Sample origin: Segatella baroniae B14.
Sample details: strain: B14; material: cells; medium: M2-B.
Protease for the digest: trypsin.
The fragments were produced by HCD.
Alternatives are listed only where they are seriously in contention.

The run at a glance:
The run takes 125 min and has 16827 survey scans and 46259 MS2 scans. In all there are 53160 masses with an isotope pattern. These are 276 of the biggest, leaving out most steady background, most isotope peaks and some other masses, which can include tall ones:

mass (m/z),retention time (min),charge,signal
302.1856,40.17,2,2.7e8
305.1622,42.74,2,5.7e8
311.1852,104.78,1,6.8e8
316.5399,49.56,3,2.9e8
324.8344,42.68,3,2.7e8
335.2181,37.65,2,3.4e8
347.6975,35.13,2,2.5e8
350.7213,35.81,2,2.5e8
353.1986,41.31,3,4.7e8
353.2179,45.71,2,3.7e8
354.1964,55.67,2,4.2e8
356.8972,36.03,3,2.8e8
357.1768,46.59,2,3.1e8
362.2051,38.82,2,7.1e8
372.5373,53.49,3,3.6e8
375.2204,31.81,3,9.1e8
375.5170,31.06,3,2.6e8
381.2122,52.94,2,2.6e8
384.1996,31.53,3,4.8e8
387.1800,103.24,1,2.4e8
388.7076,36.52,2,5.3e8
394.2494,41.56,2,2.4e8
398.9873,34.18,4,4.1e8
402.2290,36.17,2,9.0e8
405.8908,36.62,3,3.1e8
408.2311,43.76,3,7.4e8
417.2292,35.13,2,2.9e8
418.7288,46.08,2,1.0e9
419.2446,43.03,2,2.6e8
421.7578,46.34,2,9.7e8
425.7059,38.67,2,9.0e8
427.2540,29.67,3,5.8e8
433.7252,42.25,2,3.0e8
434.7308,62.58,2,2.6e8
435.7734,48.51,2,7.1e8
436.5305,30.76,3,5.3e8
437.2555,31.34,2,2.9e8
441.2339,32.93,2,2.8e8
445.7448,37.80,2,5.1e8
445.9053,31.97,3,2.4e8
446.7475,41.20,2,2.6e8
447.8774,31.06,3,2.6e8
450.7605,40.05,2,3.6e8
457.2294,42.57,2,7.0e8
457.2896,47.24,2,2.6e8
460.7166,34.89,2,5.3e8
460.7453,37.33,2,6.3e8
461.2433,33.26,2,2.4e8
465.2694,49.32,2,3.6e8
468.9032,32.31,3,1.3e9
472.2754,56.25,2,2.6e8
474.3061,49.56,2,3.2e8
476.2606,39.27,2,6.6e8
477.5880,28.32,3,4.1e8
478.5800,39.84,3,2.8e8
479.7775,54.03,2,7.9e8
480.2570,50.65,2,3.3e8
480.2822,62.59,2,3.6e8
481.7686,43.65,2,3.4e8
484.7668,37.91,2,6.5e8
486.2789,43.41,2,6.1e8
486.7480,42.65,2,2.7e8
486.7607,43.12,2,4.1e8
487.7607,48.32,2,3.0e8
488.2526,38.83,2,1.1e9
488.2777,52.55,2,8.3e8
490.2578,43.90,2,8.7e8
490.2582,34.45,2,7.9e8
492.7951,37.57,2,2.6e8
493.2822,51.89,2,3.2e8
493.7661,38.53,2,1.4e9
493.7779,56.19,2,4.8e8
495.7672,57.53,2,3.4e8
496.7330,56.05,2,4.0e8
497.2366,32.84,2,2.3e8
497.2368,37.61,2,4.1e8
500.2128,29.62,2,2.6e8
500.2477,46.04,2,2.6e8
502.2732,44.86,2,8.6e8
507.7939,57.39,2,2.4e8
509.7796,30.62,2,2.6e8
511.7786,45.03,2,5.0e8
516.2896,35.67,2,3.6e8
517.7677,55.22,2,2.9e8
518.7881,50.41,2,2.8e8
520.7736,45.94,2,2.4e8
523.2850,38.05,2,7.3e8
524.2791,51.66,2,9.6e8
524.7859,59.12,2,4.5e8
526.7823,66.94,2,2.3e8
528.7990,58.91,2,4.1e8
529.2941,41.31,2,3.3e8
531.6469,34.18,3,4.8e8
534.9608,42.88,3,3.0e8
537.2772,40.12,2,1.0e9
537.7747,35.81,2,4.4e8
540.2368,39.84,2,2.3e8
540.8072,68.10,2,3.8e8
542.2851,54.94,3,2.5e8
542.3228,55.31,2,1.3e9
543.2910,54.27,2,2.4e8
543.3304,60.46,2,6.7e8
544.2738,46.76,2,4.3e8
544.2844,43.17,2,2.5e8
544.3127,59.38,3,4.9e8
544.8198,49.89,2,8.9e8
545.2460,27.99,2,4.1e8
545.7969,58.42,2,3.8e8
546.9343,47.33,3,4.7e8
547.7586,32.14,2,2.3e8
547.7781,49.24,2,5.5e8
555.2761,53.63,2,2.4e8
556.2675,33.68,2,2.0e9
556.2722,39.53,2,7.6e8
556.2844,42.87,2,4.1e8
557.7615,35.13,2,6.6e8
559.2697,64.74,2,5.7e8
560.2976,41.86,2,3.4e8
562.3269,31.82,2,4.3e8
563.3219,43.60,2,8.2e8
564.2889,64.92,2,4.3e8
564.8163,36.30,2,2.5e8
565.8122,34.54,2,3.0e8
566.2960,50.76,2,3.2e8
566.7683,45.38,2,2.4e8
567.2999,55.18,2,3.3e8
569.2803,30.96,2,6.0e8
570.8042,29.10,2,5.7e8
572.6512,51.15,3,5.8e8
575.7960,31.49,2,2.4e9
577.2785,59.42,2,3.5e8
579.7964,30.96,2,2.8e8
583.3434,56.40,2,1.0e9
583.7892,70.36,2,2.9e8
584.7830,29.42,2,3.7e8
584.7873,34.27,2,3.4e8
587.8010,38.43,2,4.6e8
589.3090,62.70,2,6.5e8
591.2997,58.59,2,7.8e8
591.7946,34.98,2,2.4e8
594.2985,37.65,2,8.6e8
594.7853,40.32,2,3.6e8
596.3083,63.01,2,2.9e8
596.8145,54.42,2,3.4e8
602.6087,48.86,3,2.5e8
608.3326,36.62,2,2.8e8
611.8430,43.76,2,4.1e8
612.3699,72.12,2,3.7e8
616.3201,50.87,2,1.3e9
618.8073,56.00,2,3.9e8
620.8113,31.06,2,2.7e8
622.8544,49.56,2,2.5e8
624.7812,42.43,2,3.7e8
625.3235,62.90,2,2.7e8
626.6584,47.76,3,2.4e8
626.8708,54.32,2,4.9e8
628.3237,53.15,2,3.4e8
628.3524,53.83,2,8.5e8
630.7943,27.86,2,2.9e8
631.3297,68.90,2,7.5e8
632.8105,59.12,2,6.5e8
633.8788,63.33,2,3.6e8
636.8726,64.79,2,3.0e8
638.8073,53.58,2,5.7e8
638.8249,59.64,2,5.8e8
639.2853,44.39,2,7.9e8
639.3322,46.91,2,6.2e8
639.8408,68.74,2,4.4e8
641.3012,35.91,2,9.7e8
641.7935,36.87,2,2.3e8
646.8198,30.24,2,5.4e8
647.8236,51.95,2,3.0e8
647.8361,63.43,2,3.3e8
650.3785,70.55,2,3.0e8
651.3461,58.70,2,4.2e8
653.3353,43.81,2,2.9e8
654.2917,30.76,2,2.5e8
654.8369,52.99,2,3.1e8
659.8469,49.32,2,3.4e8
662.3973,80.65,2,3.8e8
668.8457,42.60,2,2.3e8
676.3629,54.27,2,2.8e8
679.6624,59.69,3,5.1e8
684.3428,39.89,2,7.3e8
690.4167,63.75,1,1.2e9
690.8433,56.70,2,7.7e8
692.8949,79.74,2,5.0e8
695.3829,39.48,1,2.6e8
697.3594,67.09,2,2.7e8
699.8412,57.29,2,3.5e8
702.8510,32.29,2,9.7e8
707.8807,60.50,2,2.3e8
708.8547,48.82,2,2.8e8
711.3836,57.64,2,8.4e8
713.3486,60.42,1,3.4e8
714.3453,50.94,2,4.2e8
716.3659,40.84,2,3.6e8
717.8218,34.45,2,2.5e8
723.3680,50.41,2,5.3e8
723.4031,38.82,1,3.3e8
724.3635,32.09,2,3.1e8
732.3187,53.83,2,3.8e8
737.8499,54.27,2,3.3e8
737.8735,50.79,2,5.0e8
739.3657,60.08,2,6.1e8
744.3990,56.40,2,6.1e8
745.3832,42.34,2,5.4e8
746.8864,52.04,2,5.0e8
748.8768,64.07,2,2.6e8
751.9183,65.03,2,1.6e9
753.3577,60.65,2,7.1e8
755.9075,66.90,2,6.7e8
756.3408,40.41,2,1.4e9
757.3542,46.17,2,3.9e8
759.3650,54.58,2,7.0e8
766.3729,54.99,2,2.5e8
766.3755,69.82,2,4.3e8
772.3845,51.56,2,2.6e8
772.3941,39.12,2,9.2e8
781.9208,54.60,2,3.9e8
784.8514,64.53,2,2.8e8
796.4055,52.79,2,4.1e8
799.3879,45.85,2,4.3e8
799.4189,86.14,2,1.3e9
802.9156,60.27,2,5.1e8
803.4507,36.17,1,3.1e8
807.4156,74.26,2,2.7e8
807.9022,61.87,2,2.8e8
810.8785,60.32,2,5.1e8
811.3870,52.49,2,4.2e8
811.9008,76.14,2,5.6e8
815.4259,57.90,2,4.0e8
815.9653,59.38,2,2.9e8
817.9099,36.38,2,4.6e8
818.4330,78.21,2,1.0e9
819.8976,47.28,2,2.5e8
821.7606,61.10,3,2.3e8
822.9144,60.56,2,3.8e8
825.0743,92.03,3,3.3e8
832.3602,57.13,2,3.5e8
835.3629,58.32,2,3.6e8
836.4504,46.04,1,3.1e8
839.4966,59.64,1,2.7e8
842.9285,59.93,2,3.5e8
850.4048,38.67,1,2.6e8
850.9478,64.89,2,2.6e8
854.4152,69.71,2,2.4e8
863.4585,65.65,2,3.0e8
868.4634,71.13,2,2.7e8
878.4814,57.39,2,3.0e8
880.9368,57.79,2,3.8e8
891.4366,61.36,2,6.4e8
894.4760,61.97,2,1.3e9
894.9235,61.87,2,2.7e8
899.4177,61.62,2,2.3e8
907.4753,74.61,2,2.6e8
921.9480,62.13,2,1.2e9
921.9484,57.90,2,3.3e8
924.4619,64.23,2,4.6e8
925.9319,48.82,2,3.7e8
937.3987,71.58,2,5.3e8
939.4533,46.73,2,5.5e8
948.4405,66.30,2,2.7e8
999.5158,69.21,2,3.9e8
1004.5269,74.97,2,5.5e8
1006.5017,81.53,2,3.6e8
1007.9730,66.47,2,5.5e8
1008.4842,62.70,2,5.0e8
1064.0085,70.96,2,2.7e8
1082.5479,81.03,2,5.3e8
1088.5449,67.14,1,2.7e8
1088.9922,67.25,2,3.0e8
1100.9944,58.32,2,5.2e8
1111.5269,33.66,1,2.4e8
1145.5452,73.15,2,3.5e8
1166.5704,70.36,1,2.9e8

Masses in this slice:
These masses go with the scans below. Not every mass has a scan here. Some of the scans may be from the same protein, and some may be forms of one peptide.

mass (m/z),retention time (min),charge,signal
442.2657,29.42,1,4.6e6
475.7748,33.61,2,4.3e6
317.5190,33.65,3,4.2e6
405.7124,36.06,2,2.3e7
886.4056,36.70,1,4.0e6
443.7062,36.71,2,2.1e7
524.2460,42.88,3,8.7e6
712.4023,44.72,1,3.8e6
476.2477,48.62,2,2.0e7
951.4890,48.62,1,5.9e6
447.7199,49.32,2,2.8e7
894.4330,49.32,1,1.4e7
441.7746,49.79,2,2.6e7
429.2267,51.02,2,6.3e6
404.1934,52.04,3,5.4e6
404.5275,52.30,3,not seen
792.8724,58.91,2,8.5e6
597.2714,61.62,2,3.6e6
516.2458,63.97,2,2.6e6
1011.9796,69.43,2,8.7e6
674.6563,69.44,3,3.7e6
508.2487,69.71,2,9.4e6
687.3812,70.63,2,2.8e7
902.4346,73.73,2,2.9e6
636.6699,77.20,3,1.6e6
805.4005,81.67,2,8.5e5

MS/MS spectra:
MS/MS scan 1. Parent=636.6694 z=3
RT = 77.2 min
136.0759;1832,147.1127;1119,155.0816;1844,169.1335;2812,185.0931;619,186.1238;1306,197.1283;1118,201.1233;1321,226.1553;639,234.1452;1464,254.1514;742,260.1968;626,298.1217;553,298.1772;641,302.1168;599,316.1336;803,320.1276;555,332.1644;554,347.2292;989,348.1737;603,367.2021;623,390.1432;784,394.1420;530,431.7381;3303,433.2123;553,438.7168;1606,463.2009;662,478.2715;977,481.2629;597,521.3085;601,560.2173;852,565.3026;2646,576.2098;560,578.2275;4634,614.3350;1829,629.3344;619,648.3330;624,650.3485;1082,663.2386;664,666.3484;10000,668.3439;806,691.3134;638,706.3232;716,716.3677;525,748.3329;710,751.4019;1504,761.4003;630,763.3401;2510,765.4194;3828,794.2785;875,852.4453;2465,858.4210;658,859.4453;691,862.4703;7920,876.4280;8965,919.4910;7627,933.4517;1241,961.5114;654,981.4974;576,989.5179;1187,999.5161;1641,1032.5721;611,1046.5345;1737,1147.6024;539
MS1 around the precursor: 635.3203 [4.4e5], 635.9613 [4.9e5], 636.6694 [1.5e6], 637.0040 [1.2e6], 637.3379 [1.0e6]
Peaks accounted for: 147.1127 = y1; 234.1452 = y2; 347.2292 = y3; 478.2715 = y4; 565.3026 = y5; 666.3484 = y6; 765.4194 = y7; 862.4703 = y8; 431.7381 = y8²⁺; 919.4910 = y9; 1032.5721 = y10; 1147.6024 = y11; 614.3350 = b6; 761.4003 = b7; 876.4280 = b8; 438.7168 = b8²⁺; 989.5179 = b9; 1046.5345 = b10; 648.3330 = y6-H2O; 858.4210 = b8-H2O; 961.5114 = a9; 155.0816 = int(GP); 169.1335 = int(PV-CO); 185.0931 = int(PS); 186.1238 = int(GK); 197.1283 = int(PV); 201.1233 = int(VT); 226.1553 = int(KP); 254.1514 = int(GPV); 298.1217 = int(PSM-H2O); 298.1772 = int(PVT); 302.1168 = int(TSM-H2O); 316.1336 = int(PSM); 320.1276 = int(TSM); 332.1644 = int(SML); 394.1420 = int(MFD); 433.2123 = int(TSML); 463.2009 = int(PSMF); 578.2275 = int(PSMFD); 629.3344 = int(PVTSML); 691.3134 = int(PSMFDI)
Best candidate: IGKPSMFDIGPVTSMLSK
P(correct): 99%
From: Uncharacterized protein (PBR_1709, D8DV93, Segatella baroniae)

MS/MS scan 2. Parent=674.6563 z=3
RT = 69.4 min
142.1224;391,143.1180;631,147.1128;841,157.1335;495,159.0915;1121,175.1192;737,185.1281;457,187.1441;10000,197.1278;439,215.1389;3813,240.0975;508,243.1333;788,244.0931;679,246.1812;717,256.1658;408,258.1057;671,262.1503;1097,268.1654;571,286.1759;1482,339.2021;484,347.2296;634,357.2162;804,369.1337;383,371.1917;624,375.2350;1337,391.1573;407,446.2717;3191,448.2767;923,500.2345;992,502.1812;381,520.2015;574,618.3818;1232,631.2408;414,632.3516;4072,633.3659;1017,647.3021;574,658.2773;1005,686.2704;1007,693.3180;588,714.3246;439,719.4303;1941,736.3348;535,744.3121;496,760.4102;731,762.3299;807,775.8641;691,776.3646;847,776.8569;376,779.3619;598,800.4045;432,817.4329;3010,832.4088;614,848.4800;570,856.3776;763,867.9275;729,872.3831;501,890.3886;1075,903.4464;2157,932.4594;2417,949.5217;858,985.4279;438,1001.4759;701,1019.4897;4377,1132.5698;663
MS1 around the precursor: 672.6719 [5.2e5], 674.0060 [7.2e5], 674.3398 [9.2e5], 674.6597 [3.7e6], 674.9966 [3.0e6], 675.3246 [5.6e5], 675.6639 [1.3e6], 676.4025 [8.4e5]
Peaks accounted for: 175.1192 = y1; 262.1503 = y2; 375.2350 = y3; 446.2717 = y4; 632.3516 = y5; 760.4102 = y6; 817.4329 = y7; 932.4594 = y8; 1019.4897 = y9; 1132.5698 = y10; 243.1333 = b2; 371.1917 = b3; 500.2345 = b4; 647.3021 = b5; 762.3299 = b6; 890.3886 = b7; 800.4045 = y7-NH3; 1001.4759 = y9-H2O; 744.3121 = b6-H2O; 872.3831 = b7-H2O; 215.1389 = a2; 157.1335 = int(AL-CO); 185.1281 = int(AL); 240.0975 = int(EQ-H2O); 244.0931 = int(DQ); 258.1057 = int(EQ); 520.2015 = int(QEFD); 159.0915 = immonium W
Best candidate: IEQEFDQLSDGQWALSR
P(correct): 99%
From: Uncharacterized protein (PBR_1709, D8DV93, Segatella baroniae)

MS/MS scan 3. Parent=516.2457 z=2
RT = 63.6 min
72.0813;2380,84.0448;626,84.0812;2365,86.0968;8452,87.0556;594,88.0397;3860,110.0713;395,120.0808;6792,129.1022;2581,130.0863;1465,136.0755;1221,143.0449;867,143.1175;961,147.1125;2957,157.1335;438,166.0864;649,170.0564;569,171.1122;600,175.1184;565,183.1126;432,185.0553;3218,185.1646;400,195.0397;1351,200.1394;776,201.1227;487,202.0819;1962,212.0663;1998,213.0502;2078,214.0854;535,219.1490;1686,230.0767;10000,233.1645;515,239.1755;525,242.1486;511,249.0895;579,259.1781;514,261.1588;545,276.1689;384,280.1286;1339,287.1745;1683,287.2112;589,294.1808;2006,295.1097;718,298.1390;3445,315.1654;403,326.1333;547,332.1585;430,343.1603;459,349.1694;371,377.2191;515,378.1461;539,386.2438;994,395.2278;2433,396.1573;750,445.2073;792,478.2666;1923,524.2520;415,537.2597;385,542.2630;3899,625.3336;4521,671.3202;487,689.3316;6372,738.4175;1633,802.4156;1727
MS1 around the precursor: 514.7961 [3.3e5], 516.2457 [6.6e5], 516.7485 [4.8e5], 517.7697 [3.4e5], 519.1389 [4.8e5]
Peaks accounted for: 147.1125 = y1; 294.1808 = y2; 395.2278 = y3; 542.2630 = y4; 689.3316 = y5; 802.4156 = y6; 230.0767 = b2; 343.1603 = b3; 129.1022 = y1-H2O; 130.0863 = y1-NH3; 276.1689 = y2-H2O; 377.2191 = y3-H2O; 478.2666 = y4-CH4SO; 524.2520 = y4-H2O; 625.3336 = y5-CH4SO; 671.3202 = y5-H2O; 738.4175 = y6-CH4SO; 212.0663 = b2-H2O; 213.0502 = b2-NH3; 326.1333 = b3-NH3; 88.0397 = a1; 202.0819 = a2; 315.1654 = a3; 233.1645 = int(IF-CO); 249.0895 = int(M(+15.99)T); 261.1588 = int(IF); 295.1097 = int(FM(+15.99)); 378.1461 = int(FM(+15.99)T-H2O); 396.1573 = int(FM(+15.99)T); 84.0812 = immonium K-NH3; 86.0968 = immonium L/I; 87.0556 = immonium N; 120.0808 = immonium F
Best candidate: DNIFM(+15.99)TFK
P(correct): 99%
From: Uncharacterized protein (PBR_1709, D8DV93, Segatella baroniae)

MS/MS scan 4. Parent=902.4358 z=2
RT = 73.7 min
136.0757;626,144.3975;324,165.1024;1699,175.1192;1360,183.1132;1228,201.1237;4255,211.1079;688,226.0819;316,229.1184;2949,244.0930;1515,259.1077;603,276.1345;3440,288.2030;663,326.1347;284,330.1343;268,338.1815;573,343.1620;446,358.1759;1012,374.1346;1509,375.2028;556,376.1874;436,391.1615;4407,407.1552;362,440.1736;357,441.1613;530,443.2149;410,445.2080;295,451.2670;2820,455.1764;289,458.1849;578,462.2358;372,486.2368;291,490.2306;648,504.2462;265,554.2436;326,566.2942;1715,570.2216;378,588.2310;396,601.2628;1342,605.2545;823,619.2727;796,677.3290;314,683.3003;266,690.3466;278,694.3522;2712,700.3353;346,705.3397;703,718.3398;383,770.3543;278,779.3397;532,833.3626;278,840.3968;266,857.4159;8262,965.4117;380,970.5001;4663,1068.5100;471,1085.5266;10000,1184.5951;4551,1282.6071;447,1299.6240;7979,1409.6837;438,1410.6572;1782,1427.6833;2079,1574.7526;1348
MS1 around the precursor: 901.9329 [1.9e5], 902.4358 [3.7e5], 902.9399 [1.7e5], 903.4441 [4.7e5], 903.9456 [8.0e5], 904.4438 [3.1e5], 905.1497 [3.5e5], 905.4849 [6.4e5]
Peaks accounted for: 175.1192 = y1; 288.2030 = y2; 451.2670 = y3; 566.2942 = y4; 694.3522 = y5; 857.4159 = y6; 970.5001 = y7; 1085.5266 = y8; 1184.5951 = y9; 1299.6240 = y10; 1427.6833 = y11; 1574.7526 = y12; 229.1184 = b2; 376.1874 = b3; 504.2462 = b4; 619.2727 = b5; 718.3398 = b6; 833.3626 = b7; 677.3290 = y5-NH3; 840.3968 = y6-NH3; 1068.5100 = y8-NH3; 1282.6071 = y10-NH3; 1410.6572 = y11-NH3; 705.3397 = y11-H2O²⁺; 211.1079 = b2-H2O; 358.1759 = b3-H2O; 486.2368 = b4-H2O; 601.2628 = b5-H2O; 700.3353 = b6-H2O; 201.1237 = a2; 690.3466 = a6; 244.0930 = int(QD); 276.1345 = int(FQ); 343.1620 = int(QDV); 375.2028 = int(VFQ); 391.1615 = int(FQD); 407.1552 = int(YQD); 443.2149 = int(DVDI); 458.1849 = int(QDVD); 490.2306 = int(VFQD); 570.2216 = int(YQDY); 136.0757 = immonium Y
Best candidate: EVFQDVDIYQDYIR via the M+1 peak
P(correct): 99%
From: Uncharacterized protein (PBR_1709, D8DV93, Segatella baroniae)

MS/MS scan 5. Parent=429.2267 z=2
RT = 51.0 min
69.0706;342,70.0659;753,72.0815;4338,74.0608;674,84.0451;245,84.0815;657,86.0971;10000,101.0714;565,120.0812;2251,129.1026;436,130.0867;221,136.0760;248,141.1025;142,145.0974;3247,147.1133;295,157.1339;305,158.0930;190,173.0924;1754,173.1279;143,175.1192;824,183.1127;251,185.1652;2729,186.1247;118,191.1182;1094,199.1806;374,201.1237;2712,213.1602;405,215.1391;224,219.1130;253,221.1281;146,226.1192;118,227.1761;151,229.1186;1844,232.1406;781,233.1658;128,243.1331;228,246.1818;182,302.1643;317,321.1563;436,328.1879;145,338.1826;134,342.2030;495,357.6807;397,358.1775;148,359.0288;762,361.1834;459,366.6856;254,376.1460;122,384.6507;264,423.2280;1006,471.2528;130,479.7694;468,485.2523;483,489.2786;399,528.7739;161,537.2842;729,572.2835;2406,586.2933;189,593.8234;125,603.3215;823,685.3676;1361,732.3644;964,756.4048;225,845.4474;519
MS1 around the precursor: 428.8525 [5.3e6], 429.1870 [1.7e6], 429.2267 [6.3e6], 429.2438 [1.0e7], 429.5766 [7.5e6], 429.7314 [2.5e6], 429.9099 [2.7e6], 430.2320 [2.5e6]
Peaks accounted for: 175.1192 = y1; 338.1826 = y2; 485.2523 = y3; 572.2835 = y4; 685.3676 = y5; 756.4048 = y6; 173.0924 = b2; 158.0930 = y1-NH3; 321.1563 = y2-NH3; 74.0608 = a1; 145.0974 = a2; 173.1279 = int(IS-CO); 183.1127 = int(IS-H2O); 201.1237 = int(IS); 86.0971 = immonium L/I; 120.0812 = immonium F; 136.0760 = immonium Y
Best candidate: TAISFYR
P(correct): 90%
From: Uncharacterized protein (PBR_1709, D8DV93, Segatella baroniae)
Apparently also in the isolation window: VIDLLENKEGR (3+), giving 213.1602 = b2; 232.1406 = y2; 328.1879 = b3; 361.1834 = y3; 489.2786 = y4; 603.3215 = y5; 732.3644 = y6; 845.4474 = y7

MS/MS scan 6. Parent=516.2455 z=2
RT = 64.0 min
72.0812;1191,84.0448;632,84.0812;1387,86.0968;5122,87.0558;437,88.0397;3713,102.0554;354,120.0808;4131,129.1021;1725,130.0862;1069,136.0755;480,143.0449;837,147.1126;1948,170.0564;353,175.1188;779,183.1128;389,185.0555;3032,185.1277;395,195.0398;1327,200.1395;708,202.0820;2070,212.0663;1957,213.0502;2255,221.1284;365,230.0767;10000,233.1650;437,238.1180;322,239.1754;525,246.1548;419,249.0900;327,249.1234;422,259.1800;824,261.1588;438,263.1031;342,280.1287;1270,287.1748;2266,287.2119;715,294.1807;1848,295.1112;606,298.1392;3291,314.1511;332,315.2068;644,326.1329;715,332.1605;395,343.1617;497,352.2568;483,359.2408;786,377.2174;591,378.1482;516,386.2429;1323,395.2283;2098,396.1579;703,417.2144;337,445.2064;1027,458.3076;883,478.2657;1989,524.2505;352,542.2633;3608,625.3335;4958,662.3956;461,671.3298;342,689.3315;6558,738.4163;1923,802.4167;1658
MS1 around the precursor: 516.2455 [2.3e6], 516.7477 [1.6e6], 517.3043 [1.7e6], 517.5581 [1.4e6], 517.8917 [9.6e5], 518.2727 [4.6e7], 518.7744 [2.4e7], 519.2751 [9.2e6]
The same precursor as scan 3 and at about the same time. Recurring here: scan 3's b2, b3, y1, y2, y3, y4, y5 and y6.
Peaks accounted for: 147.1126 = y1; 294.1807 = y2; 395.2283 = y3; 542.2633 = y4; 689.3315 = y5; 802.4167 = y6; 230.0767 = b2; 343.1617 = b3; 129.1021 = y1-H2O; 130.0862 = y1-NH3; 377.2174 = y3-H2O; 478.2657 = y4-CH4SO; 524.2505 = y4-H2O; 625.3335 = y5-CH4SO; 738.4163 = y6-CH4SO; 212.0663 = b2-H2O; 213.0502 = b2-NH3; 326.1329 = b3-NH3; 88.0397 = a1; 202.0820 = a2; 221.1284 = int(TF-CO); 233.1650 = int(IF-CO); 249.0900 = int(M(+15.99)T); 249.1234 = int(TF); 261.1588 = int(IF); 295.1112 = int(FM(+15.99)); 378.1482 = int(FM(+15.99)T-H2O); 396.1579 = int(FM(+15.99)T); 84.0812 = immonium K-NH3; 86.0968 = immonium L/I; 87.0558 = immonium N; 120.0808 = immonium F
Best candidate: DNIFM(+15.99)TFK
P(correct): 99%
From: Uncharacterized protein (PBR_1709, D8DV93, Segatella baroniae)

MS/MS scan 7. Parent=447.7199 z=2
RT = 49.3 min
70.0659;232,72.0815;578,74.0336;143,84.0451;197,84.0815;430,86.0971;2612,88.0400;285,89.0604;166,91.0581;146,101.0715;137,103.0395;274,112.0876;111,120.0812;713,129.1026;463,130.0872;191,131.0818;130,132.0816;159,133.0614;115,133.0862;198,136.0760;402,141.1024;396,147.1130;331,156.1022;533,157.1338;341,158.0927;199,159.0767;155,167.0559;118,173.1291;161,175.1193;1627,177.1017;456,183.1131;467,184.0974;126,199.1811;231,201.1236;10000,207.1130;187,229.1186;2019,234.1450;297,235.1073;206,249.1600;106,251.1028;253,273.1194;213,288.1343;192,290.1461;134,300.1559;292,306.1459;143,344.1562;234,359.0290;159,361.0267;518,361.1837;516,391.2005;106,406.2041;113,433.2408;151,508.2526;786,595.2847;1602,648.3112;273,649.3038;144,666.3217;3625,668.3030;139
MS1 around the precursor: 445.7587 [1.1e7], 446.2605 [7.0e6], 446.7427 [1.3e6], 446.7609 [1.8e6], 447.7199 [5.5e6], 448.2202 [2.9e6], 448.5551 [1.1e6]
Peaks accounted for: 175.1193 = y1; 290.1461 = y2; 361.1837 = y3; 508.2526 = y4; 595.2847 = y5; 666.3217 = y6; 229.1186 = b2; 300.1559 = b3; 158.0927 = y1-NH3; 273.1194 = y2-NH3; 344.1562 = y3-NH3; 648.3112 = y6-H2O; 88.0400 = a1; 201.1236 = a2; 131.0818 = int(AS-CO); 159.0767 = int(AS); 207.1130 = int(SF-CO); 235.1073 = int(SF); 288.1343 = int(ASF-H2O); 306.1459 = int(ASF); 86.0971 = immonium L/I; 112.0876 = immonium R-NH3; 120.0812 = immonium F
Best candidate: DIASFADR
P(correct): 99%
From: Uncharacterized protein (PBR_1709, D8DV93, Segatella baroniae)

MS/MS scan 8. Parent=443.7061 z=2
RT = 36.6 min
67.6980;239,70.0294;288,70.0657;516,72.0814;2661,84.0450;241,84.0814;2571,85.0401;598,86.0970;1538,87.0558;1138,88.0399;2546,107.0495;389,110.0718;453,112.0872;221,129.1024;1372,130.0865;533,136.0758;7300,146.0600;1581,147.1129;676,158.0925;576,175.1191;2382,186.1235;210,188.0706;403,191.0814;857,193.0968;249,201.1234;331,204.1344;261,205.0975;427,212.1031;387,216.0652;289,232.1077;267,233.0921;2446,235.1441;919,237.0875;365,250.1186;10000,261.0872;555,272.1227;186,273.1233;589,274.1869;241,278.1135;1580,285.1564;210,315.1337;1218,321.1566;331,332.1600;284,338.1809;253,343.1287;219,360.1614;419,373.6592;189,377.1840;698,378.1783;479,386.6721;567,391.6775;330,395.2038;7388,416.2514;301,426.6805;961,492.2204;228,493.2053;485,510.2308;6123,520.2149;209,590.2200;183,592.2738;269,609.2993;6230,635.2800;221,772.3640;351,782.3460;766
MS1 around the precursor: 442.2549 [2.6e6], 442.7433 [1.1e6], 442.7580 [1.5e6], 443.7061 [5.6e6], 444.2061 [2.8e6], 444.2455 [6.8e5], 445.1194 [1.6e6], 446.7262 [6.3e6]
Peaks accounted for: 175.1191 = y1; 338.1809 = y2; 395.2038 = y3; 510.2308 = y4; 609.2993 = y5; 772.3640 = y6; 278.1135 = b2; 377.1840 = b3; 158.0925 = y1-NH3; 321.1566 = y2-NH3; 378.1783 = y3-NH3; 492.2204 = y4-H2O; 493.2053 = y4-NH3; 592.2738 = y5-NH3; 261.0872 = b2-NH3; 87.0558 = a1; 250.1186 = a2; 272.1227 = int(VDG); 72.0814 = immonium V; 88.0399 = immonium D; 112.0872 = immonium R-NH3; 136.0758 = immonium Y
Best candidate: NYVDGYR
P(correct): 99%
From: Uncharacterized protein (PBR_1709, D8DV93, Segatella baroniae)

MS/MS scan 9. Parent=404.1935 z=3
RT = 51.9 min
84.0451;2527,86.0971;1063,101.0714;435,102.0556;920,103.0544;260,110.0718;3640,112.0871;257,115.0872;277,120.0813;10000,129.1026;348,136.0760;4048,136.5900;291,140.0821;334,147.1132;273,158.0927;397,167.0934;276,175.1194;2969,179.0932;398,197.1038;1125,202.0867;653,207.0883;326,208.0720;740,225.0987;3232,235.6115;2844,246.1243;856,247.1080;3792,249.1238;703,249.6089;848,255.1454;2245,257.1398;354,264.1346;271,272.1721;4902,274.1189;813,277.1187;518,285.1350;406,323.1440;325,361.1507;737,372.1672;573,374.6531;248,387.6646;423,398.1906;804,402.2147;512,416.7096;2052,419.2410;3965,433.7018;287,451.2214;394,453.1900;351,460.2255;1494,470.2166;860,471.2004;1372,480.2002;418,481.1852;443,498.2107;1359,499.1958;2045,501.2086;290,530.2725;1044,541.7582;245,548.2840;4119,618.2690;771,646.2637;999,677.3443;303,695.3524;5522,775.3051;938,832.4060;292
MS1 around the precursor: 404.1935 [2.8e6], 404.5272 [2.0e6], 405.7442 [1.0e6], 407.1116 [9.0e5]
Peaks accounted for: 175.1194 = y1; 272.1721 = y2; 136.5900 = y2²⁺; 419.2410 = y3; 548.2840 = y4; 695.3524 = y5; 832.4060 = y6; 416.7096 = y6²⁺; 460.2255 = y7²⁺; 541.7582 = y8²⁺; 158.0927 = y1-NH3; 255.1454 = y2-NH3; 402.2147 = y3-NH3; 530.2725 = y4-H2O; 677.3443 = y5-H2O; 451.2214 = y7-H2O²⁺; 274.1189 = b2-H2O; 361.1507 = b3-H2O; 498.2107 = b4-H2O; 499.1958 = b4-NH3; 249.6089 = b4-H2O²⁺; 646.2637 = b5-NH3; 323.1440 = b5-H2O²⁺; 775.3051 = b6-NH3; 387.6646 = b6-H2O²⁺; 101.0714 = a1; 264.1346 = a2; 398.1906 = p-H2O³⁺; 197.1038 = int(SH-CO); 207.0883 = int(SH-H2O); 225.0987 = int(SH); 249.1238 = int(FE-CO); 257.1398 = int(HF-CO); 277.1187 = int(FE); 285.1350 = int(HF); 372.1672 = int(SHF); 501.2086 = int(SHFE); 84.0451 = immonium E-H2O; 102.0556 = immonium E; 110.0718 = immonium H; 112.0871 = immonium R-NH3; 120.0813 = immonium F; 136.0760 = immonium Y
Best candidate: QYSHFEFPR
P(correct): 99%
From: Uncharacterized protein (PBR_1709, D8DV93, Segatella baroniae)

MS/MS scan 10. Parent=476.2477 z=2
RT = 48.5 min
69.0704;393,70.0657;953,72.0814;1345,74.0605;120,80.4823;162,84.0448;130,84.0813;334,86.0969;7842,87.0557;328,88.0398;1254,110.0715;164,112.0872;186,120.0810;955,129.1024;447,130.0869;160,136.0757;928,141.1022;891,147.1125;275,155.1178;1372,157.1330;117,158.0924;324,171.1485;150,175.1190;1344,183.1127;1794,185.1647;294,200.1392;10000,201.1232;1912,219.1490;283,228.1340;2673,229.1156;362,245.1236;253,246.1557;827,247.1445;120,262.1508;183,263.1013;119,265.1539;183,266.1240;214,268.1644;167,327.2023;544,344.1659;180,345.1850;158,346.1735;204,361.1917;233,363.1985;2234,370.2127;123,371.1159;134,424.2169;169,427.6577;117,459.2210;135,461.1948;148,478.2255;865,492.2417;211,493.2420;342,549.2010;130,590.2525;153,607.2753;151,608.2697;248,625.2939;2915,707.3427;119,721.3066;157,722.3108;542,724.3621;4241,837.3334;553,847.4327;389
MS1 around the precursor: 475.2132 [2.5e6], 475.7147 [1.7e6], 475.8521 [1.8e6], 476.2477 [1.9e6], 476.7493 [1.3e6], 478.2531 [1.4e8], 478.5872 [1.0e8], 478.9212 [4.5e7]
Peaks accounted for: 175.1190 = y1; 262.1508 = y2; 363.1985 = y3; 478.2255 = y4; 625.2939 = y5; 724.3621 = y6; 228.1340 = b2; 327.2023 = b3; 158.0924 = y1-NH3; 245.1236 = y2-NH3; 345.1850 = y3-H2O; 346.1735 = y3-NH3; 461.1948 = y4-NH3; 608.2697 = y5-NH3; 707.3427 = y6-NH3; 87.0557 = a1; 200.1392 = a2; 219.1490 = int(VF-CO); 247.1445 = int(VF); 263.1013 = int(FD); 72.0814 = immonium V; 74.0605 = immonium T; 86.0969 = immonium L/I; 88.0398 = immonium D; 112.0872 = immonium R-NH3; 120.0810 = immonium F
Best candidate: NIVFDTSR
P(correct): 99%
From: Uncharacterized protein (PBR_1709, D8DV93, Segatella baroniae)

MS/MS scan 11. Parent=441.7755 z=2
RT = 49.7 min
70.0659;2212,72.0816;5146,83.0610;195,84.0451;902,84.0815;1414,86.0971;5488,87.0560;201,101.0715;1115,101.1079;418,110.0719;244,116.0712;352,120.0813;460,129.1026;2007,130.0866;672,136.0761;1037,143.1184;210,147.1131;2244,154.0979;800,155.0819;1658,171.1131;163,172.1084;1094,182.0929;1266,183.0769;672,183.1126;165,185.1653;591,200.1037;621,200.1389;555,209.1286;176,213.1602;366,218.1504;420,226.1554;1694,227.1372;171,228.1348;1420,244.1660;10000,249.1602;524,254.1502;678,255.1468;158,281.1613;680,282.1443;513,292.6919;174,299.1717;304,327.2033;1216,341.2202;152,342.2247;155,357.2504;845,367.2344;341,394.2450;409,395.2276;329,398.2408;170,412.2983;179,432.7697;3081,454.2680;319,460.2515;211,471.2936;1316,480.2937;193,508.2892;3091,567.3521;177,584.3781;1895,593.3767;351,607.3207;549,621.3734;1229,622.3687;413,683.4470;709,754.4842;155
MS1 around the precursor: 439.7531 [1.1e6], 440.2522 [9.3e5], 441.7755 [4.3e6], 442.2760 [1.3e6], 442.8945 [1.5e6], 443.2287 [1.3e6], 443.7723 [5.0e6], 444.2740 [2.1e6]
Peaks accounted for: 147.1131 = y1; 244.1660 = y2; 357.2504 = y3; 471.2936 = y4; 584.3781 = y5; 292.6919 = y5²⁺; 683.4470 = y6; 342.2247 = y6²⁺; 754.4842 = y7; 200.1037 = b2; 299.1717 = b3; 129.1026 = y1-H2O; 130.0866 = y1-NH3; 226.1554 = y2-H2O; 227.1372 = y2-NH3; 454.2680 = y4-NH3; 567.3521 = y5-NH3; 182.0929 = b2-H2O; 183.0769 = b2-NH3; 281.1613 = b3-H2O; 282.1443 = b3-NH3; 394.2450 = b4-H2O; 395.2276 = b4-NH3; 508.2892 = b5-H2O; 621.3734 = b6-H2O; 101.0715 = a1; 172.1084 = a2; 432.7697 = p-H2O²⁺; 143.1184 = int(AV-CO); 171.1131 = int(AV); 185.1653 = int(VL-CO); 200.1389 = int(LN-CO); 213.1602 = int(VL); 228.1348 = int(LN); 327.2033 = int(VLN); 341.2202 = int(LNI); 398.2408 = int(AVLN); 70.0659 = immonium P; 72.0816 = immonium V; 84.0451 = immonium Q-NH3; 84.0815 = immonium K-NH3; 86.0971 = immonium L/I; 87.0560 = immonium N; 101.1079 = immonium K
Best candidate: QAVLNIPK
P(correct): 99%
From: Uncharacterized protein (PBR_1709, D8DV93, Segatella baroniae)

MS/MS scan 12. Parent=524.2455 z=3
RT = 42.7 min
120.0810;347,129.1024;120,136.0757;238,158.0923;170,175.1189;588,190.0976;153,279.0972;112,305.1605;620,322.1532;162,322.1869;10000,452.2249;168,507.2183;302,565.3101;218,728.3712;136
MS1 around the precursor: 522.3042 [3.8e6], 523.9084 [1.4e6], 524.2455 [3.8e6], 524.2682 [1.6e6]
Peaks accounted for: 175.1189 = y1; 452.2249 = y3; 565.3101 = y4; 728.3712 = y5; 158.0923 = y1-NH3; 136.0757 = immonium Y
Best candidate: THQTENMYLYNR via the M+1 peak
P(correct): 90%
From: Uncharacterized protein (PBR_1709, D8DV93, Segatella baroniae)

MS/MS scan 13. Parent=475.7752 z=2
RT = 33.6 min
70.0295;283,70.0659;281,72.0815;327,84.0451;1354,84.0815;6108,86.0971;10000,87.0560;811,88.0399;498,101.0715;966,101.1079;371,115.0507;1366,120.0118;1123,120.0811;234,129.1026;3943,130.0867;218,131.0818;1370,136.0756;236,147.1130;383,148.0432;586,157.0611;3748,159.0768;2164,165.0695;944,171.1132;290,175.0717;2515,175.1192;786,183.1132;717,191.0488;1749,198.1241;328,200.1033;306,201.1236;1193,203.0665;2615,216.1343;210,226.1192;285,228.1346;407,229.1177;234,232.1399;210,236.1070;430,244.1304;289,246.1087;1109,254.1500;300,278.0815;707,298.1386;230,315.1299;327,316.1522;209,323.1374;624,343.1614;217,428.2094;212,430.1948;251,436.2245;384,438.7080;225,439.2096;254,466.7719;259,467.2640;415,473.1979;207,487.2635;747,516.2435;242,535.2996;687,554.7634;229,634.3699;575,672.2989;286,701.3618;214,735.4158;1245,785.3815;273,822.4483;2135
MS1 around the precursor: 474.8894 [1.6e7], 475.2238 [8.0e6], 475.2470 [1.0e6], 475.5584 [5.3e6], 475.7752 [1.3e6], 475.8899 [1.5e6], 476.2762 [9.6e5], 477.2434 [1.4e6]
Peaks accounted for: 175.1192 = y1; 535.2996 = y4; 634.3699 = y5; 735.4158 = y6; 822.4483 = y7; 216.1343 = b2; 198.1241 = b2-H2O; 101.1079 = a1; 466.7719 = p-H2O²⁺; 467.2640 = p-NH3²⁺; 72.0815 = immonium V; 84.0815 = immonium K-NH3; 87.0560 = immonium N; 120.0811 = immonium F
Best candidate: KSTVNFVR
P(correct): 90%
From: Uncharacterized protein (PBR_1709, D8DV93, Segatella baroniae)

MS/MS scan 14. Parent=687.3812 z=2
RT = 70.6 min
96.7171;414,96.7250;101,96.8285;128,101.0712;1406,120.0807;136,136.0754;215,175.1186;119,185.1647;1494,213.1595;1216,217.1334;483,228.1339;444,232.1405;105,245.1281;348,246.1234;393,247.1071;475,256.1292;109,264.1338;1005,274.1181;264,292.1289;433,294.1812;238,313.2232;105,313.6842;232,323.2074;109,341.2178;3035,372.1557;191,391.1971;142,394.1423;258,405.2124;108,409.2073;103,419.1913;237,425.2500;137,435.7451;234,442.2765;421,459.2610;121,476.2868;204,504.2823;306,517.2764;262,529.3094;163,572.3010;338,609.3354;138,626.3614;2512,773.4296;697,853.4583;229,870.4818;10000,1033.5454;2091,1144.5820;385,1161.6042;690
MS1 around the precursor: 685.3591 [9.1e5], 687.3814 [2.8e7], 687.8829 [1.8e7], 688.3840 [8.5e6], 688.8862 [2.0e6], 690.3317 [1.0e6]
Peaks accounted for: 175.1186 = y1; 232.1405 = y2; 442.2765 = y4; 529.3094 = y5; 626.3614 = y6; 313.6842 = y6²⁺; 773.4296 = y7; 870.4818 = y8; 435.7451 = y8²⁺; 1033.5454 = y9; 517.2764 = y9²⁺; 1161.6042 = y10; 213.1595 = b2; 341.2178 = b3; 504.2823 = b4; 425.2500 = y4-NH3; 609.3354 = y6-NH3; 853.4583 = y8-NH3; 1144.5820 = y10-NH3; 572.3010 = y10-H2O²⁺; 323.2074 = b3-H2O; 185.1647 = a2; 313.2232 = a3; 476.2868 = a4; 217.1334 = int(PF-CO); 228.1339 = int(VQ); 245.1281 = int(PF); 264.1338 = int(QY-CO); 292.1289 = int(QY); 391.1971 = int(VQY); 101.0712 = immonium Q; 120.0807 = immonium F; 136.0754 = immonium Y
Best candidate: LVQYPFPSPLGR
P(correct): 99%
From: Uncharacterized protein (PBR_1709, D8DV93, Segatella baroniae)

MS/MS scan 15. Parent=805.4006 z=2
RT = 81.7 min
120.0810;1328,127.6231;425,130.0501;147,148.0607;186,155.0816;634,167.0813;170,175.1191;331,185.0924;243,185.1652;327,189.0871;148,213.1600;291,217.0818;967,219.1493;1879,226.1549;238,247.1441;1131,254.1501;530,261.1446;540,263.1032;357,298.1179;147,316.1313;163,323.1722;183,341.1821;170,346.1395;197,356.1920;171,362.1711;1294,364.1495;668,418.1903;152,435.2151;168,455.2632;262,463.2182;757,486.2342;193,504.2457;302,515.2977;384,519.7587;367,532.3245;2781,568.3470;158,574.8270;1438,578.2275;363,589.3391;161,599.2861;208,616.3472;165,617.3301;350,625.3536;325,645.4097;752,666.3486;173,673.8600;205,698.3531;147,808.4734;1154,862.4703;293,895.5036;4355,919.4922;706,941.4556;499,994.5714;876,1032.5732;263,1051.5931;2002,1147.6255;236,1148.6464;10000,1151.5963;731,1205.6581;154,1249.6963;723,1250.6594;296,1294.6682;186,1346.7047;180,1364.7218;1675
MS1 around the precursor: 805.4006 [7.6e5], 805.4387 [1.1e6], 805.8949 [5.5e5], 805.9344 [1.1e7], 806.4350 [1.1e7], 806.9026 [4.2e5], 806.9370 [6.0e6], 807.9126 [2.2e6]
Relative to scan 1, this peptide measures about 298.20 Da lighter. The peaks in common include that scan's y6, y8, y9 and y10. Shifted by that mass: scan 1's b6 to 316.1313 (b3 here), b8 to 578.2275 (b5 here).
Peaks accounted for: 666.3486 = y6; 862.4703 = y8; 919.4922 = y9; 1032.5732 = y10; 1294.6682 = y12; 185.0924 = b2; 316.1313 = b3; 578.2275 = b5; 167.0813 = b2-H2O; 298.1179 = b3-H2O; 120.0810 = immonium F
Best candidate: PSMFDIGPVTSMLSK
P(correct): 90%
From: Uncharacterized protein (PBR_1709, D8DV93, Segatella baroniae)

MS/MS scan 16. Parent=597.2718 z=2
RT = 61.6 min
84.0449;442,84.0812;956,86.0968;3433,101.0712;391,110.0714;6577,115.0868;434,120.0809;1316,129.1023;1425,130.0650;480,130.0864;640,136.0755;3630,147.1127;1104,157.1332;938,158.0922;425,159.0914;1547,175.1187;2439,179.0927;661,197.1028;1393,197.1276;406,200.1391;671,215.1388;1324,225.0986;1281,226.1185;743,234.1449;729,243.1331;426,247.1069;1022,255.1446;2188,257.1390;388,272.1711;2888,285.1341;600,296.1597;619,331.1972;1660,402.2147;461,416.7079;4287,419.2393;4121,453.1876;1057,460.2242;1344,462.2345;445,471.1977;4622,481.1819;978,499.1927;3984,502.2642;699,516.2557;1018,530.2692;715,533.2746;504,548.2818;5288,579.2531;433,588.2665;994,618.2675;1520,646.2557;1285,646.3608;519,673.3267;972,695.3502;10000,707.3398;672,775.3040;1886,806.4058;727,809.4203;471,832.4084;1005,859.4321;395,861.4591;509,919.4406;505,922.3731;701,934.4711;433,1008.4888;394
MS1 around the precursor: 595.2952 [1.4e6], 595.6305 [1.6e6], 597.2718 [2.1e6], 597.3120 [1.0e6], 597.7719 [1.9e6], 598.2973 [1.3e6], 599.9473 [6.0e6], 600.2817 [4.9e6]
Relative to scan 9, the neutral mass is about 17.03 Da lighter. The peaks in common include scan 9's y1, y2, y3, y4, y5, y6, y6²⁺ and y7²⁺.
Peaks accounted for: 175.1187 = y1; 272.1711 = y2; 419.2393 = y3; 548.2818 = y4; 695.3502 = y5; 832.4084 = y6; 416.7079 = y6²⁺; 919.4406 = y7; 460.2242 = y7²⁺; 499.1927 = b4; 646.2557 = b5; 775.3040 = b6; 922.3731 = b7; 158.0922 = y1-NH3; 255.1446 = y2-NH3; 402.2147 = y3-NH3; 530.2692 = y4-H2O; 481.1819 = b4-H2O; 84.0449 = a1; 247.1069 = a2; 471.1977 = a4; 618.2675 = a5; 588.2665 = p-H2O²⁺; 197.1028 = int(SH-CO); 225.0986 = int(SH); 257.1390 = int(HF-CO); 285.1341 = int(HF); 101.0712 = immonium Q; 110.0714 = immonium H; 120.0809 = immonium F; 136.0755 = immonium Y
Best candidate: (-17.03)-QYSHFEFPR
P(correct): 99%
From: Uncharacterized protein (PBR_1709, D8DV93, Segatella baroniae)
Apparently also in the isolation window: ELAAYLAMPSK (2+), giving 147.1127 = y1; 234.1449 = y2; 243.1331 = b2; 331.1972 = y3; 462.2345 = y4; 533.2746 = y5; 646.3608 = y6; 809.4203 = y7

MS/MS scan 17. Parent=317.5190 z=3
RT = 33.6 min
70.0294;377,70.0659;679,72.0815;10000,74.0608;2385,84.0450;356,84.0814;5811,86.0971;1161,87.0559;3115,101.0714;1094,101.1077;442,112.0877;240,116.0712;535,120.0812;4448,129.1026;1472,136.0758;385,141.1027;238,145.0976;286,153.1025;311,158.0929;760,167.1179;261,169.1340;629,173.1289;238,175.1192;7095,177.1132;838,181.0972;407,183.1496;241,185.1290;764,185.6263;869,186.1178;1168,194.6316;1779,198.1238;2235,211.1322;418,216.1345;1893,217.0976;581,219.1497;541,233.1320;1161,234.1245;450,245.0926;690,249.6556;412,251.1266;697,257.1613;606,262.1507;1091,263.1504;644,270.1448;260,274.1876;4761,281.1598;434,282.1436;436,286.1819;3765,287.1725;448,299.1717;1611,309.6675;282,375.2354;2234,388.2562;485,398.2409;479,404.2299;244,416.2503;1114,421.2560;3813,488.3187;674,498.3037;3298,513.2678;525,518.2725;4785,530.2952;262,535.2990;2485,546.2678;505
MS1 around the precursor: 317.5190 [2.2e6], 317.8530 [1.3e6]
Same neutral mass as scan 13, at another charge and at about the same time. The peaks in common include that scan's b2, y1 and y4.
Peaks accounted for: 175.1192 = y1; 274.1876 = y2; 421.2560 = y3; 211.1322 = y3²⁺; 535.2990 = y4; 216.1345 = b2; 416.2503 = b4; 530.2952 = b5; 158.0929 = y1-NH3; 257.1613 = y2-NH3; 404.2299 = y3-NH3; 518.2725 = y4-NH3; 198.1238 = b2-H2O; 299.1717 = b3-H2O; 398.2409 = b4-H2O; 513.2678 = b5-NH3; 101.1077 = a1; 388.2562 = a4; 72.0815 = immonium V; 74.0608 = immonium T; 84.0814 = immonium K-NH3; 87.0559 = immonium N; 112.0877 = immonium R-NH3; 120.0812 = immonium F
Best candidate: KSTVNFVR
P(correct): 99%
From: Uncharacterized protein (PBR_1709, D8DV93, Segatella baroniae)

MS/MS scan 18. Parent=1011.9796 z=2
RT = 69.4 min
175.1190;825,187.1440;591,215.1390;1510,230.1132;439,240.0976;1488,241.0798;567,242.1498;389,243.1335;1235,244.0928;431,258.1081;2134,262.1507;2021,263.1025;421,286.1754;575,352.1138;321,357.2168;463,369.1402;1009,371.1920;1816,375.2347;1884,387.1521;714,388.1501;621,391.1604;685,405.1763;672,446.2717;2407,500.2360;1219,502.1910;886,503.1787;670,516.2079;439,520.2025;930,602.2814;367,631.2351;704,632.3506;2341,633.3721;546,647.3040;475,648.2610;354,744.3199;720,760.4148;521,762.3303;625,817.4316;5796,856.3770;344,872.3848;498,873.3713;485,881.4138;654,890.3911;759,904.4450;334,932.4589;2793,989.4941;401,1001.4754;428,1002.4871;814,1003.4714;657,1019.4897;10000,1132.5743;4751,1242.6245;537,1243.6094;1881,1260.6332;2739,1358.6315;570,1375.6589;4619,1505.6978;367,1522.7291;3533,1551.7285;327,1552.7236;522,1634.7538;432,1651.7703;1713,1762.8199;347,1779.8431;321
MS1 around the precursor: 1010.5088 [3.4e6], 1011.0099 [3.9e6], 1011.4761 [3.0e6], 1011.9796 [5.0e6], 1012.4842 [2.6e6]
Peaks accounted for: 175.1190 = y1; 262.1507 = y2; 375.2347 = y3; 446.2717 = y4; 632.3506 = y5; 760.4148 = y6; 817.4316 = y7; 932.4589 = y8; 1019.4897 = y9; 1132.5743 = y10; 1260.6332 = y11; 1375.6589 = y12; 1522.7291 = y13; 1651.7703 = y14; 1779.8431 = y15; 243.1335 = b2; 371.1920 = b3; 500.2360 = b4; 647.3040 = b5; 762.3303 = b6; 890.3911 = b7; 1003.4714 = b8; 1001.4754 = y9-H2O; 1242.6245 = y11-H2O; 1243.6094 = y11-NH3; 1358.6315 = y12-NH3; 1505.6978 = y13-NH3; 1634.7538 = y14-NH3; 881.4138 = y15-H2O²⁺; 744.3199 = b6-H2O; 872.3848 = b7-H2O; 215.1390 = a2; 230.1132 = int(EQ-CO); 240.0976 = int(EQ-H2O); 242.1498 = int(QL); 244.0928 = int(DQ); 258.1081 = int(EQ); 263.1025 = int(FD); 369.1402 = int(EQE-H2O); 387.1521 = int(EQE); 391.1604 = int(FDQ); 405.1763 = int(QEF); 520.2025 = int(QEFD); 1002.4871 = y9-H2O isotope
Best candidate: IEQEFDQLSDGQWALSR via the M+1 peak
P(correct): 99%
From: Uncharacterized protein (PBR_1709, D8DV93, Segatella baroniae)

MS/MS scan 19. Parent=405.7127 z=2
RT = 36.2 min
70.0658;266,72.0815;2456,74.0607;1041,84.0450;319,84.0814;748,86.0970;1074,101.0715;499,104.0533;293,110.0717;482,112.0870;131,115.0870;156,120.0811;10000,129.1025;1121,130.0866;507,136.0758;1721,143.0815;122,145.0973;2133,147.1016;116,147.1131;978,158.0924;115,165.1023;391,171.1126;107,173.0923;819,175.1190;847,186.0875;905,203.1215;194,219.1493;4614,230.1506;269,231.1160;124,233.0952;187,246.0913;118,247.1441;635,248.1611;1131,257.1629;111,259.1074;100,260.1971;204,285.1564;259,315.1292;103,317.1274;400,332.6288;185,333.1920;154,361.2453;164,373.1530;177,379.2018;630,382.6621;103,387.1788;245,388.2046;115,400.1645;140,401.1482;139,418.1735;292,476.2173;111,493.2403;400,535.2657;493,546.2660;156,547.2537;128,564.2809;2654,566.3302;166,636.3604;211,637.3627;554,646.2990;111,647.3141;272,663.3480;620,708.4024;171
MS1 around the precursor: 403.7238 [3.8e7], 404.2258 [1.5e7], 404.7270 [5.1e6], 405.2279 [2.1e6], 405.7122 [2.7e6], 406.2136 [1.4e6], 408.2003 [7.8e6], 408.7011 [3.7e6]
Peaks accounted for: 147.1131 = y1; 248.1611 = y2; 379.2018 = y3; 493.2403 = y4; 564.2809 = y5; 663.3480 = y6; 247.1441 = b2; 129.1025 = y1-H2O; 130.0866 = y1-NH3; 230.1506 = y2-H2O; 476.2173 = y4-NH3; 546.2660 = y5-H2O; 547.2537 = y5-NH3; 646.2990 = b6-H2O; 219.1493 = a2; 158.0924 = int(AN-CO); 171.1126 = int(VA); 186.0875 = int(AN); 233.0952 = int(MT); 246.0913 = int(NM); 285.1564 = int(VAN); 317.1274 = int(ANM); 418.1735 = int(ANMT); 72.0815 = immonium V; 74.0607 = immonium T; 84.0814 = immonium K-NH3; 104.0533 = immonium M; 120.0811 = immonium F
Best candidate: FVANMTK
P(correct): 99%
From: Uncharacterized protein (PBR_1709, D8DV93, Segatella baroniae)

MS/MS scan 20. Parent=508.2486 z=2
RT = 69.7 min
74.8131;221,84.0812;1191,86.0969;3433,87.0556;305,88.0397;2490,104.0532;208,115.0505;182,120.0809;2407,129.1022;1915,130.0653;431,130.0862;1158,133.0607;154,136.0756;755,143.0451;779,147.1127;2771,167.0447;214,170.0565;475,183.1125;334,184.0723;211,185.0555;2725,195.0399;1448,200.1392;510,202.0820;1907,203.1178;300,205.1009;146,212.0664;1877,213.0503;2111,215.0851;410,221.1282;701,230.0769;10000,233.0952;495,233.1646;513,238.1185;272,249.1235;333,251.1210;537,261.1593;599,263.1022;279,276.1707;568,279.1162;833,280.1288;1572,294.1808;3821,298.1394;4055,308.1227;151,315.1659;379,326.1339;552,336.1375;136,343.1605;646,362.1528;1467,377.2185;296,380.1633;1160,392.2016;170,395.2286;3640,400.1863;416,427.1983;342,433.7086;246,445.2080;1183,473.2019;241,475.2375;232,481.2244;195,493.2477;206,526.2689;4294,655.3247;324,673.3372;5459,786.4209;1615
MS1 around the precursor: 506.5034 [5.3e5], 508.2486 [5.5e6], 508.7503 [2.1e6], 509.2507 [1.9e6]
Against scan 6, the neutral mass is about 15.99 Da lighter. The peaks in common include that scan's b2, b3, y1, y2 and y3. Moved by the same mass: scan 6's y4 to 526.2689, y5 to 673.3372, y6 to 786.4209.
Peaks accounted for: 147.1127 = y1; 294.1808 = y2; 395.2286 = y3; 526.2689 = y4; 673.3372 = y5; 786.4209 = y6; 230.0769 = b2; 343.1605 = b3; 129.1022 = y1-H2O; 130.0862 = y1-NH3; 276.1707 = y2-H2O; 377.2185 = y3-H2O; 655.3247 = y5-H2O; 212.0664 = b2-H2O; 213.0503 = b2-NH3; 326.1339 = b3-NH3; 473.2019 = b4-NH3; 88.0397 = a1; 202.0820 = a2; 315.1659 = a3; 205.1009 = int(MT-CO); 215.0851 = int(MT-H2O); 221.1282 = int(TF-CO); 233.0952 = int(MT); 233.1646 = int(IF-CO); 249.1235 = int(TF); 251.1210 = int(FM-CO); 261.1593 = int(IF); 279.1162 = int(FM); 362.1528 = int(FMT-H2O); 380.1633 = int(FMT); 392.2016 = int(IFM); 493.2477 = int(IFMT); 84.0812 = immonium K-NH3; 86.0969 = immonium L/I; 87.0556 = immonium N; 104.0532 = immonium M; 120.0809 = immonium F
Best candidate: DNIFMTFK
P(correct): 99%
From: Uncharacterized protein (PBR_1709, D8DV93, Segatella baroniae)

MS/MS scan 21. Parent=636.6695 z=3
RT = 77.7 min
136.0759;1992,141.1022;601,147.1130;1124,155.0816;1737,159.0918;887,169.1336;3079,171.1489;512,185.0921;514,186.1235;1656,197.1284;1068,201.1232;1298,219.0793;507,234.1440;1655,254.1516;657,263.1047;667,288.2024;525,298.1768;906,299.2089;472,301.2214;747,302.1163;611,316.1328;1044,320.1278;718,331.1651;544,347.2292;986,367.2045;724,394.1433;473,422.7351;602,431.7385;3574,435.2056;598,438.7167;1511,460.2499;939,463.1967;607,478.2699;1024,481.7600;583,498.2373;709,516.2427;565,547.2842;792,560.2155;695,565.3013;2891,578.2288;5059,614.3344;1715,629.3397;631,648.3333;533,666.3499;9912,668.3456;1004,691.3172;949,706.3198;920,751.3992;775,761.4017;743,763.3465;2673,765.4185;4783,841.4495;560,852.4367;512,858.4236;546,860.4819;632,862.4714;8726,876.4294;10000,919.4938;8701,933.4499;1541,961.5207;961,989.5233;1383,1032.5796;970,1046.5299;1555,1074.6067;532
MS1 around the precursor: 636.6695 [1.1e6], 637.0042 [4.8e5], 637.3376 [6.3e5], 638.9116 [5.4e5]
The same precursor as scan 1 and at about the same time. The peaks in common include that scan's y4, y5, y6, y7, y8, y8²⁺, y9 and y10.
Peaks accounted for: 147.1130 = y1; 234.1440 = y2; 347.2292 = y3; 478.2699 = y4; 565.3013 = y5; 666.3499 = y6; 765.4185 = y7; 862.4714 = y8; 431.7385 = y8²⁺; 919.4938 = y9; 460.2499 = y9²⁺; 1032.5796 = y10; 299.2089 = b3; 614.3344 = b6; 761.4017 = b7; 876.4294 = b8; 438.7167 = b8²⁺; 1046.5299 = b10; 648.3333 = y6-H2O; 422.7351 = y8-H2O²⁺; 141.1022 = b3-H2O²⁺; 858.4236 = b8-H2O; 155.0816 = int(GP); 169.1336 = int(PV-CO); 185.0921 = int(PS); 186.1235 = int(GK); 197.1284 = int(PV); 201.1232 = int(VT); 219.0793 = int(SM); 254.1516 = int(GPV); 263.1047 = int(FD); 298.1768 = int(PVT); 302.1163 = int(TSM-H2O); 316.1328 = int(PSM); 320.1278 = int(TSM); 394.1433 = int(MFD); 578.2288 = int(PSMFD); 691.3172 = int(PSMFDI)
Best candidate: IGKPSMFDIGPVTSMLSK
P(correct): 99%
From: Uncharacterized protein (PBR_1709, D8DV93, Segatella baroniae)

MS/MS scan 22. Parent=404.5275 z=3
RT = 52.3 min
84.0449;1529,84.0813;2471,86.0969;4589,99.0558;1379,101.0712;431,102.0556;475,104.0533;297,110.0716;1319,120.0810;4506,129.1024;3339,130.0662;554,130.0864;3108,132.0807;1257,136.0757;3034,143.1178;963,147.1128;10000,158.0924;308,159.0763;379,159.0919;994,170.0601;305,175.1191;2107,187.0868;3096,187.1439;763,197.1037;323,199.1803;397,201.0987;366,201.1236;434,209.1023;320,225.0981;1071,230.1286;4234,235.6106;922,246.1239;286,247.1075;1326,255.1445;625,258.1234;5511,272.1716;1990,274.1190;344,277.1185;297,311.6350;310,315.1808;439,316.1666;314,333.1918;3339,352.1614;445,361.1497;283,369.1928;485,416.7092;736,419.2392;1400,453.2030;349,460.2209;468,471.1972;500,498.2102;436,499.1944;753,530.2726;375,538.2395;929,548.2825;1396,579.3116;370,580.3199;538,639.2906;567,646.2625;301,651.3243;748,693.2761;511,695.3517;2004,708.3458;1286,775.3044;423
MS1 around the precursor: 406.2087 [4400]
Peaks accounted for: 175.1191 = y1; 272.1716 = y2; 419.2392 = y3; 548.2825 = y4; 695.3517 = y5; 416.7092 = y6²⁺; 460.2209 = y7²⁺; 158.0924 = y1-NH3; 255.1445 = y2-NH3; 530.2726 = y4-H2O; 274.1190 = b2-H2O; 361.1497 = b3-H2O; 498.2102 = b4-H2O; 499.1944 = b4-NH3; 646.2625 = b5-NH3; 775.3044 = b6-NH3; 101.0712 = a1; 84.0449 = immonium E-H2O; 102.0556 = immonium E; 110.0716 = immonium H; 120.0810 = immonium F; 136.0757 = immonium Y
Best candidate: QYSHFEFPR via the M+1 peak
P(correct): 99%
From: Uncharacterized protein (PBR_1709, D8DV93, Segatella baroniae)

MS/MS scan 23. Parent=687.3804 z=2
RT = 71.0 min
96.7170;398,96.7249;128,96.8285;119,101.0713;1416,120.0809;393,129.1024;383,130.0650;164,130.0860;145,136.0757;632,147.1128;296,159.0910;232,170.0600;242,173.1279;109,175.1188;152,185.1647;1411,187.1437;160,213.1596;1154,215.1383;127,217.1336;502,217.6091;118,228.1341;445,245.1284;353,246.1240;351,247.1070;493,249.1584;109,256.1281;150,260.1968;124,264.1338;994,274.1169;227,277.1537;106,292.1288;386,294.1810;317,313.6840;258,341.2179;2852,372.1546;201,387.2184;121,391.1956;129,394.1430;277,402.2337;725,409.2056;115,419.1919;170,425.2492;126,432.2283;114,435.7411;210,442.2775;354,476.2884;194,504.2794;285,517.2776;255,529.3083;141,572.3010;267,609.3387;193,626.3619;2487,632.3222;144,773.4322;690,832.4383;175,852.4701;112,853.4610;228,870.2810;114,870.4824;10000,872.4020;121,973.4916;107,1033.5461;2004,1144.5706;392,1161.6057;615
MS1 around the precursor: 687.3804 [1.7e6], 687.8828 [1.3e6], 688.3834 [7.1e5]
The same precursor as scan 14 and at about the same time. Recurring here: scan 14's y6, y6²⁺, y7, y8, y8²⁺, y9, y9²⁺ and y10.
Peaks accounted for: 175.1188 = y1; 442.2775 = y4; 529.3083 = y5; 626.3619 = y6; 313.6840 = y6²⁺; 773.4322 = y7; 387.2184 = y7²⁺; 870.4824 = y8; 435.7411 = y8²⁺; 1033.5461 = y9; 517.2776 = y9²⁺; 1161.6057 = y10; 213.1596 = b2; 341.2179 = b3; 504.2794 = b4; 425.2492 = y4-NH3; 609.3387 = y6-NH3; 852.4701 = y8-H2O; 853.4610 = y8-NH3; 1144.5706 = y10-NH3; 572.3010 = y10-H2O²⁺; 185.1647 = a2; 476.2884 = a4; 217.1336 = int(PF-CO); 228.1341 = int(VQ); 245.1284 = int(PF); 264.1338 = int(QY-CO); 292.1288 = int(QY); 391.1956 = int(VQY); 101.0713 = immonium Q; 120.0809 = immonium F; 136.0757 = immonium Y
Best candidate: LVQYPFPSPLGR
P(correct): 99%
From: Uncharacterized protein (PBR_1709, D8DV93, Segatella baroniae)

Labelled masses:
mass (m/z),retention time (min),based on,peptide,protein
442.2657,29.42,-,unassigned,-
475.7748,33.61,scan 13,KSTVNFVR,Uncharacterized protein (D8DV93)
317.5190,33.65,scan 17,KSTVNFVR,Uncharacterized protein (D8DV93)
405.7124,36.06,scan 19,FVANMTK,Uncharacterized protein (D8DV93)
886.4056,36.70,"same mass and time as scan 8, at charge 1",NYVDGYR,Uncharacterized protein (D8DV93)
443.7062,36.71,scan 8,NYVDGYR,Uncharacterized protein (D8DV93)
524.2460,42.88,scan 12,THQTENMYLYNR via the M+1 peak,Uncharacterized protein (D8DV93)
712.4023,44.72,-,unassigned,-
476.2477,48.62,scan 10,NIVFDTSR,Uncharacterized protein (D8DV93)
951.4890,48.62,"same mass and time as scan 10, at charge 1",NIVFDTSR,Uncharacterized protein (D8DV93)
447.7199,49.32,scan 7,DIASFADR,Uncharacterized protein (D8DV93)
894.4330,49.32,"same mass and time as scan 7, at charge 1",DIASFADR,Uncharacterized protein (D8DV93)
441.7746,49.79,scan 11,QAVLNIPK,Uncharacterized protein (D8DV93)
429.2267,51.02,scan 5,TAISFYR,Uncharacterized protein (D8DV93)
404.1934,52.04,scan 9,QYSHFEFPR,Uncharacterized protein (D8DV93)
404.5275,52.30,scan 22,QYSHFEFPR via the M+1 peak,Uncharacterized protein (D8DV93)
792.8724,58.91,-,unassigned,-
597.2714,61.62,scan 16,(-17.03)-QYSHFEFPR,Uncharacterized protein (D8DV93)
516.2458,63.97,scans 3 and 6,DNIFM(+15.99)TFK,Uncharacterized protein (D8DV93)
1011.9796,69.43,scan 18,IEQEFDQLSDGQWALSR via the M+1 peak,Uncharacterized protein (D8DV93)
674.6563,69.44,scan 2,IEQEFDQLSDGQWALSR,Uncharacterized protein (D8DV93)
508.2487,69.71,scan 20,DNIFMTFK,Uncharacterized protein (D8DV93)
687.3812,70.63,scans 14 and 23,LVQYPFPSPLGR,Uncharacterized protein (D8DV93)
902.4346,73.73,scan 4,EVFQDVDIYQDYIR via the M+1 peak,Uncharacterized protein (D8DV93)
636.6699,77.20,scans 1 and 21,IGKPSMFDIGPVTSMLSK,Uncharacterized protein (D8DV93)
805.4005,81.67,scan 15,PSMFDIGPVTSMLSK,Uncharacterized protein (D8DV93)

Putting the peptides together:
- Scans 1, 2, 3, 4, 5, 6, 7, 8, 9, 10, 11, 12, 13, 14, 15, 16, 17, 18, 19, 20, 21, 22 and 23: 15 peptides of Uncharacterized protein (PBR_1709, D8DV93, Segatella baroniae). These scans cover residues 229-261, 306-321, 325-341, 416-422, 446-470, 514-522, 524-539 and 546-565 of its 840 residues.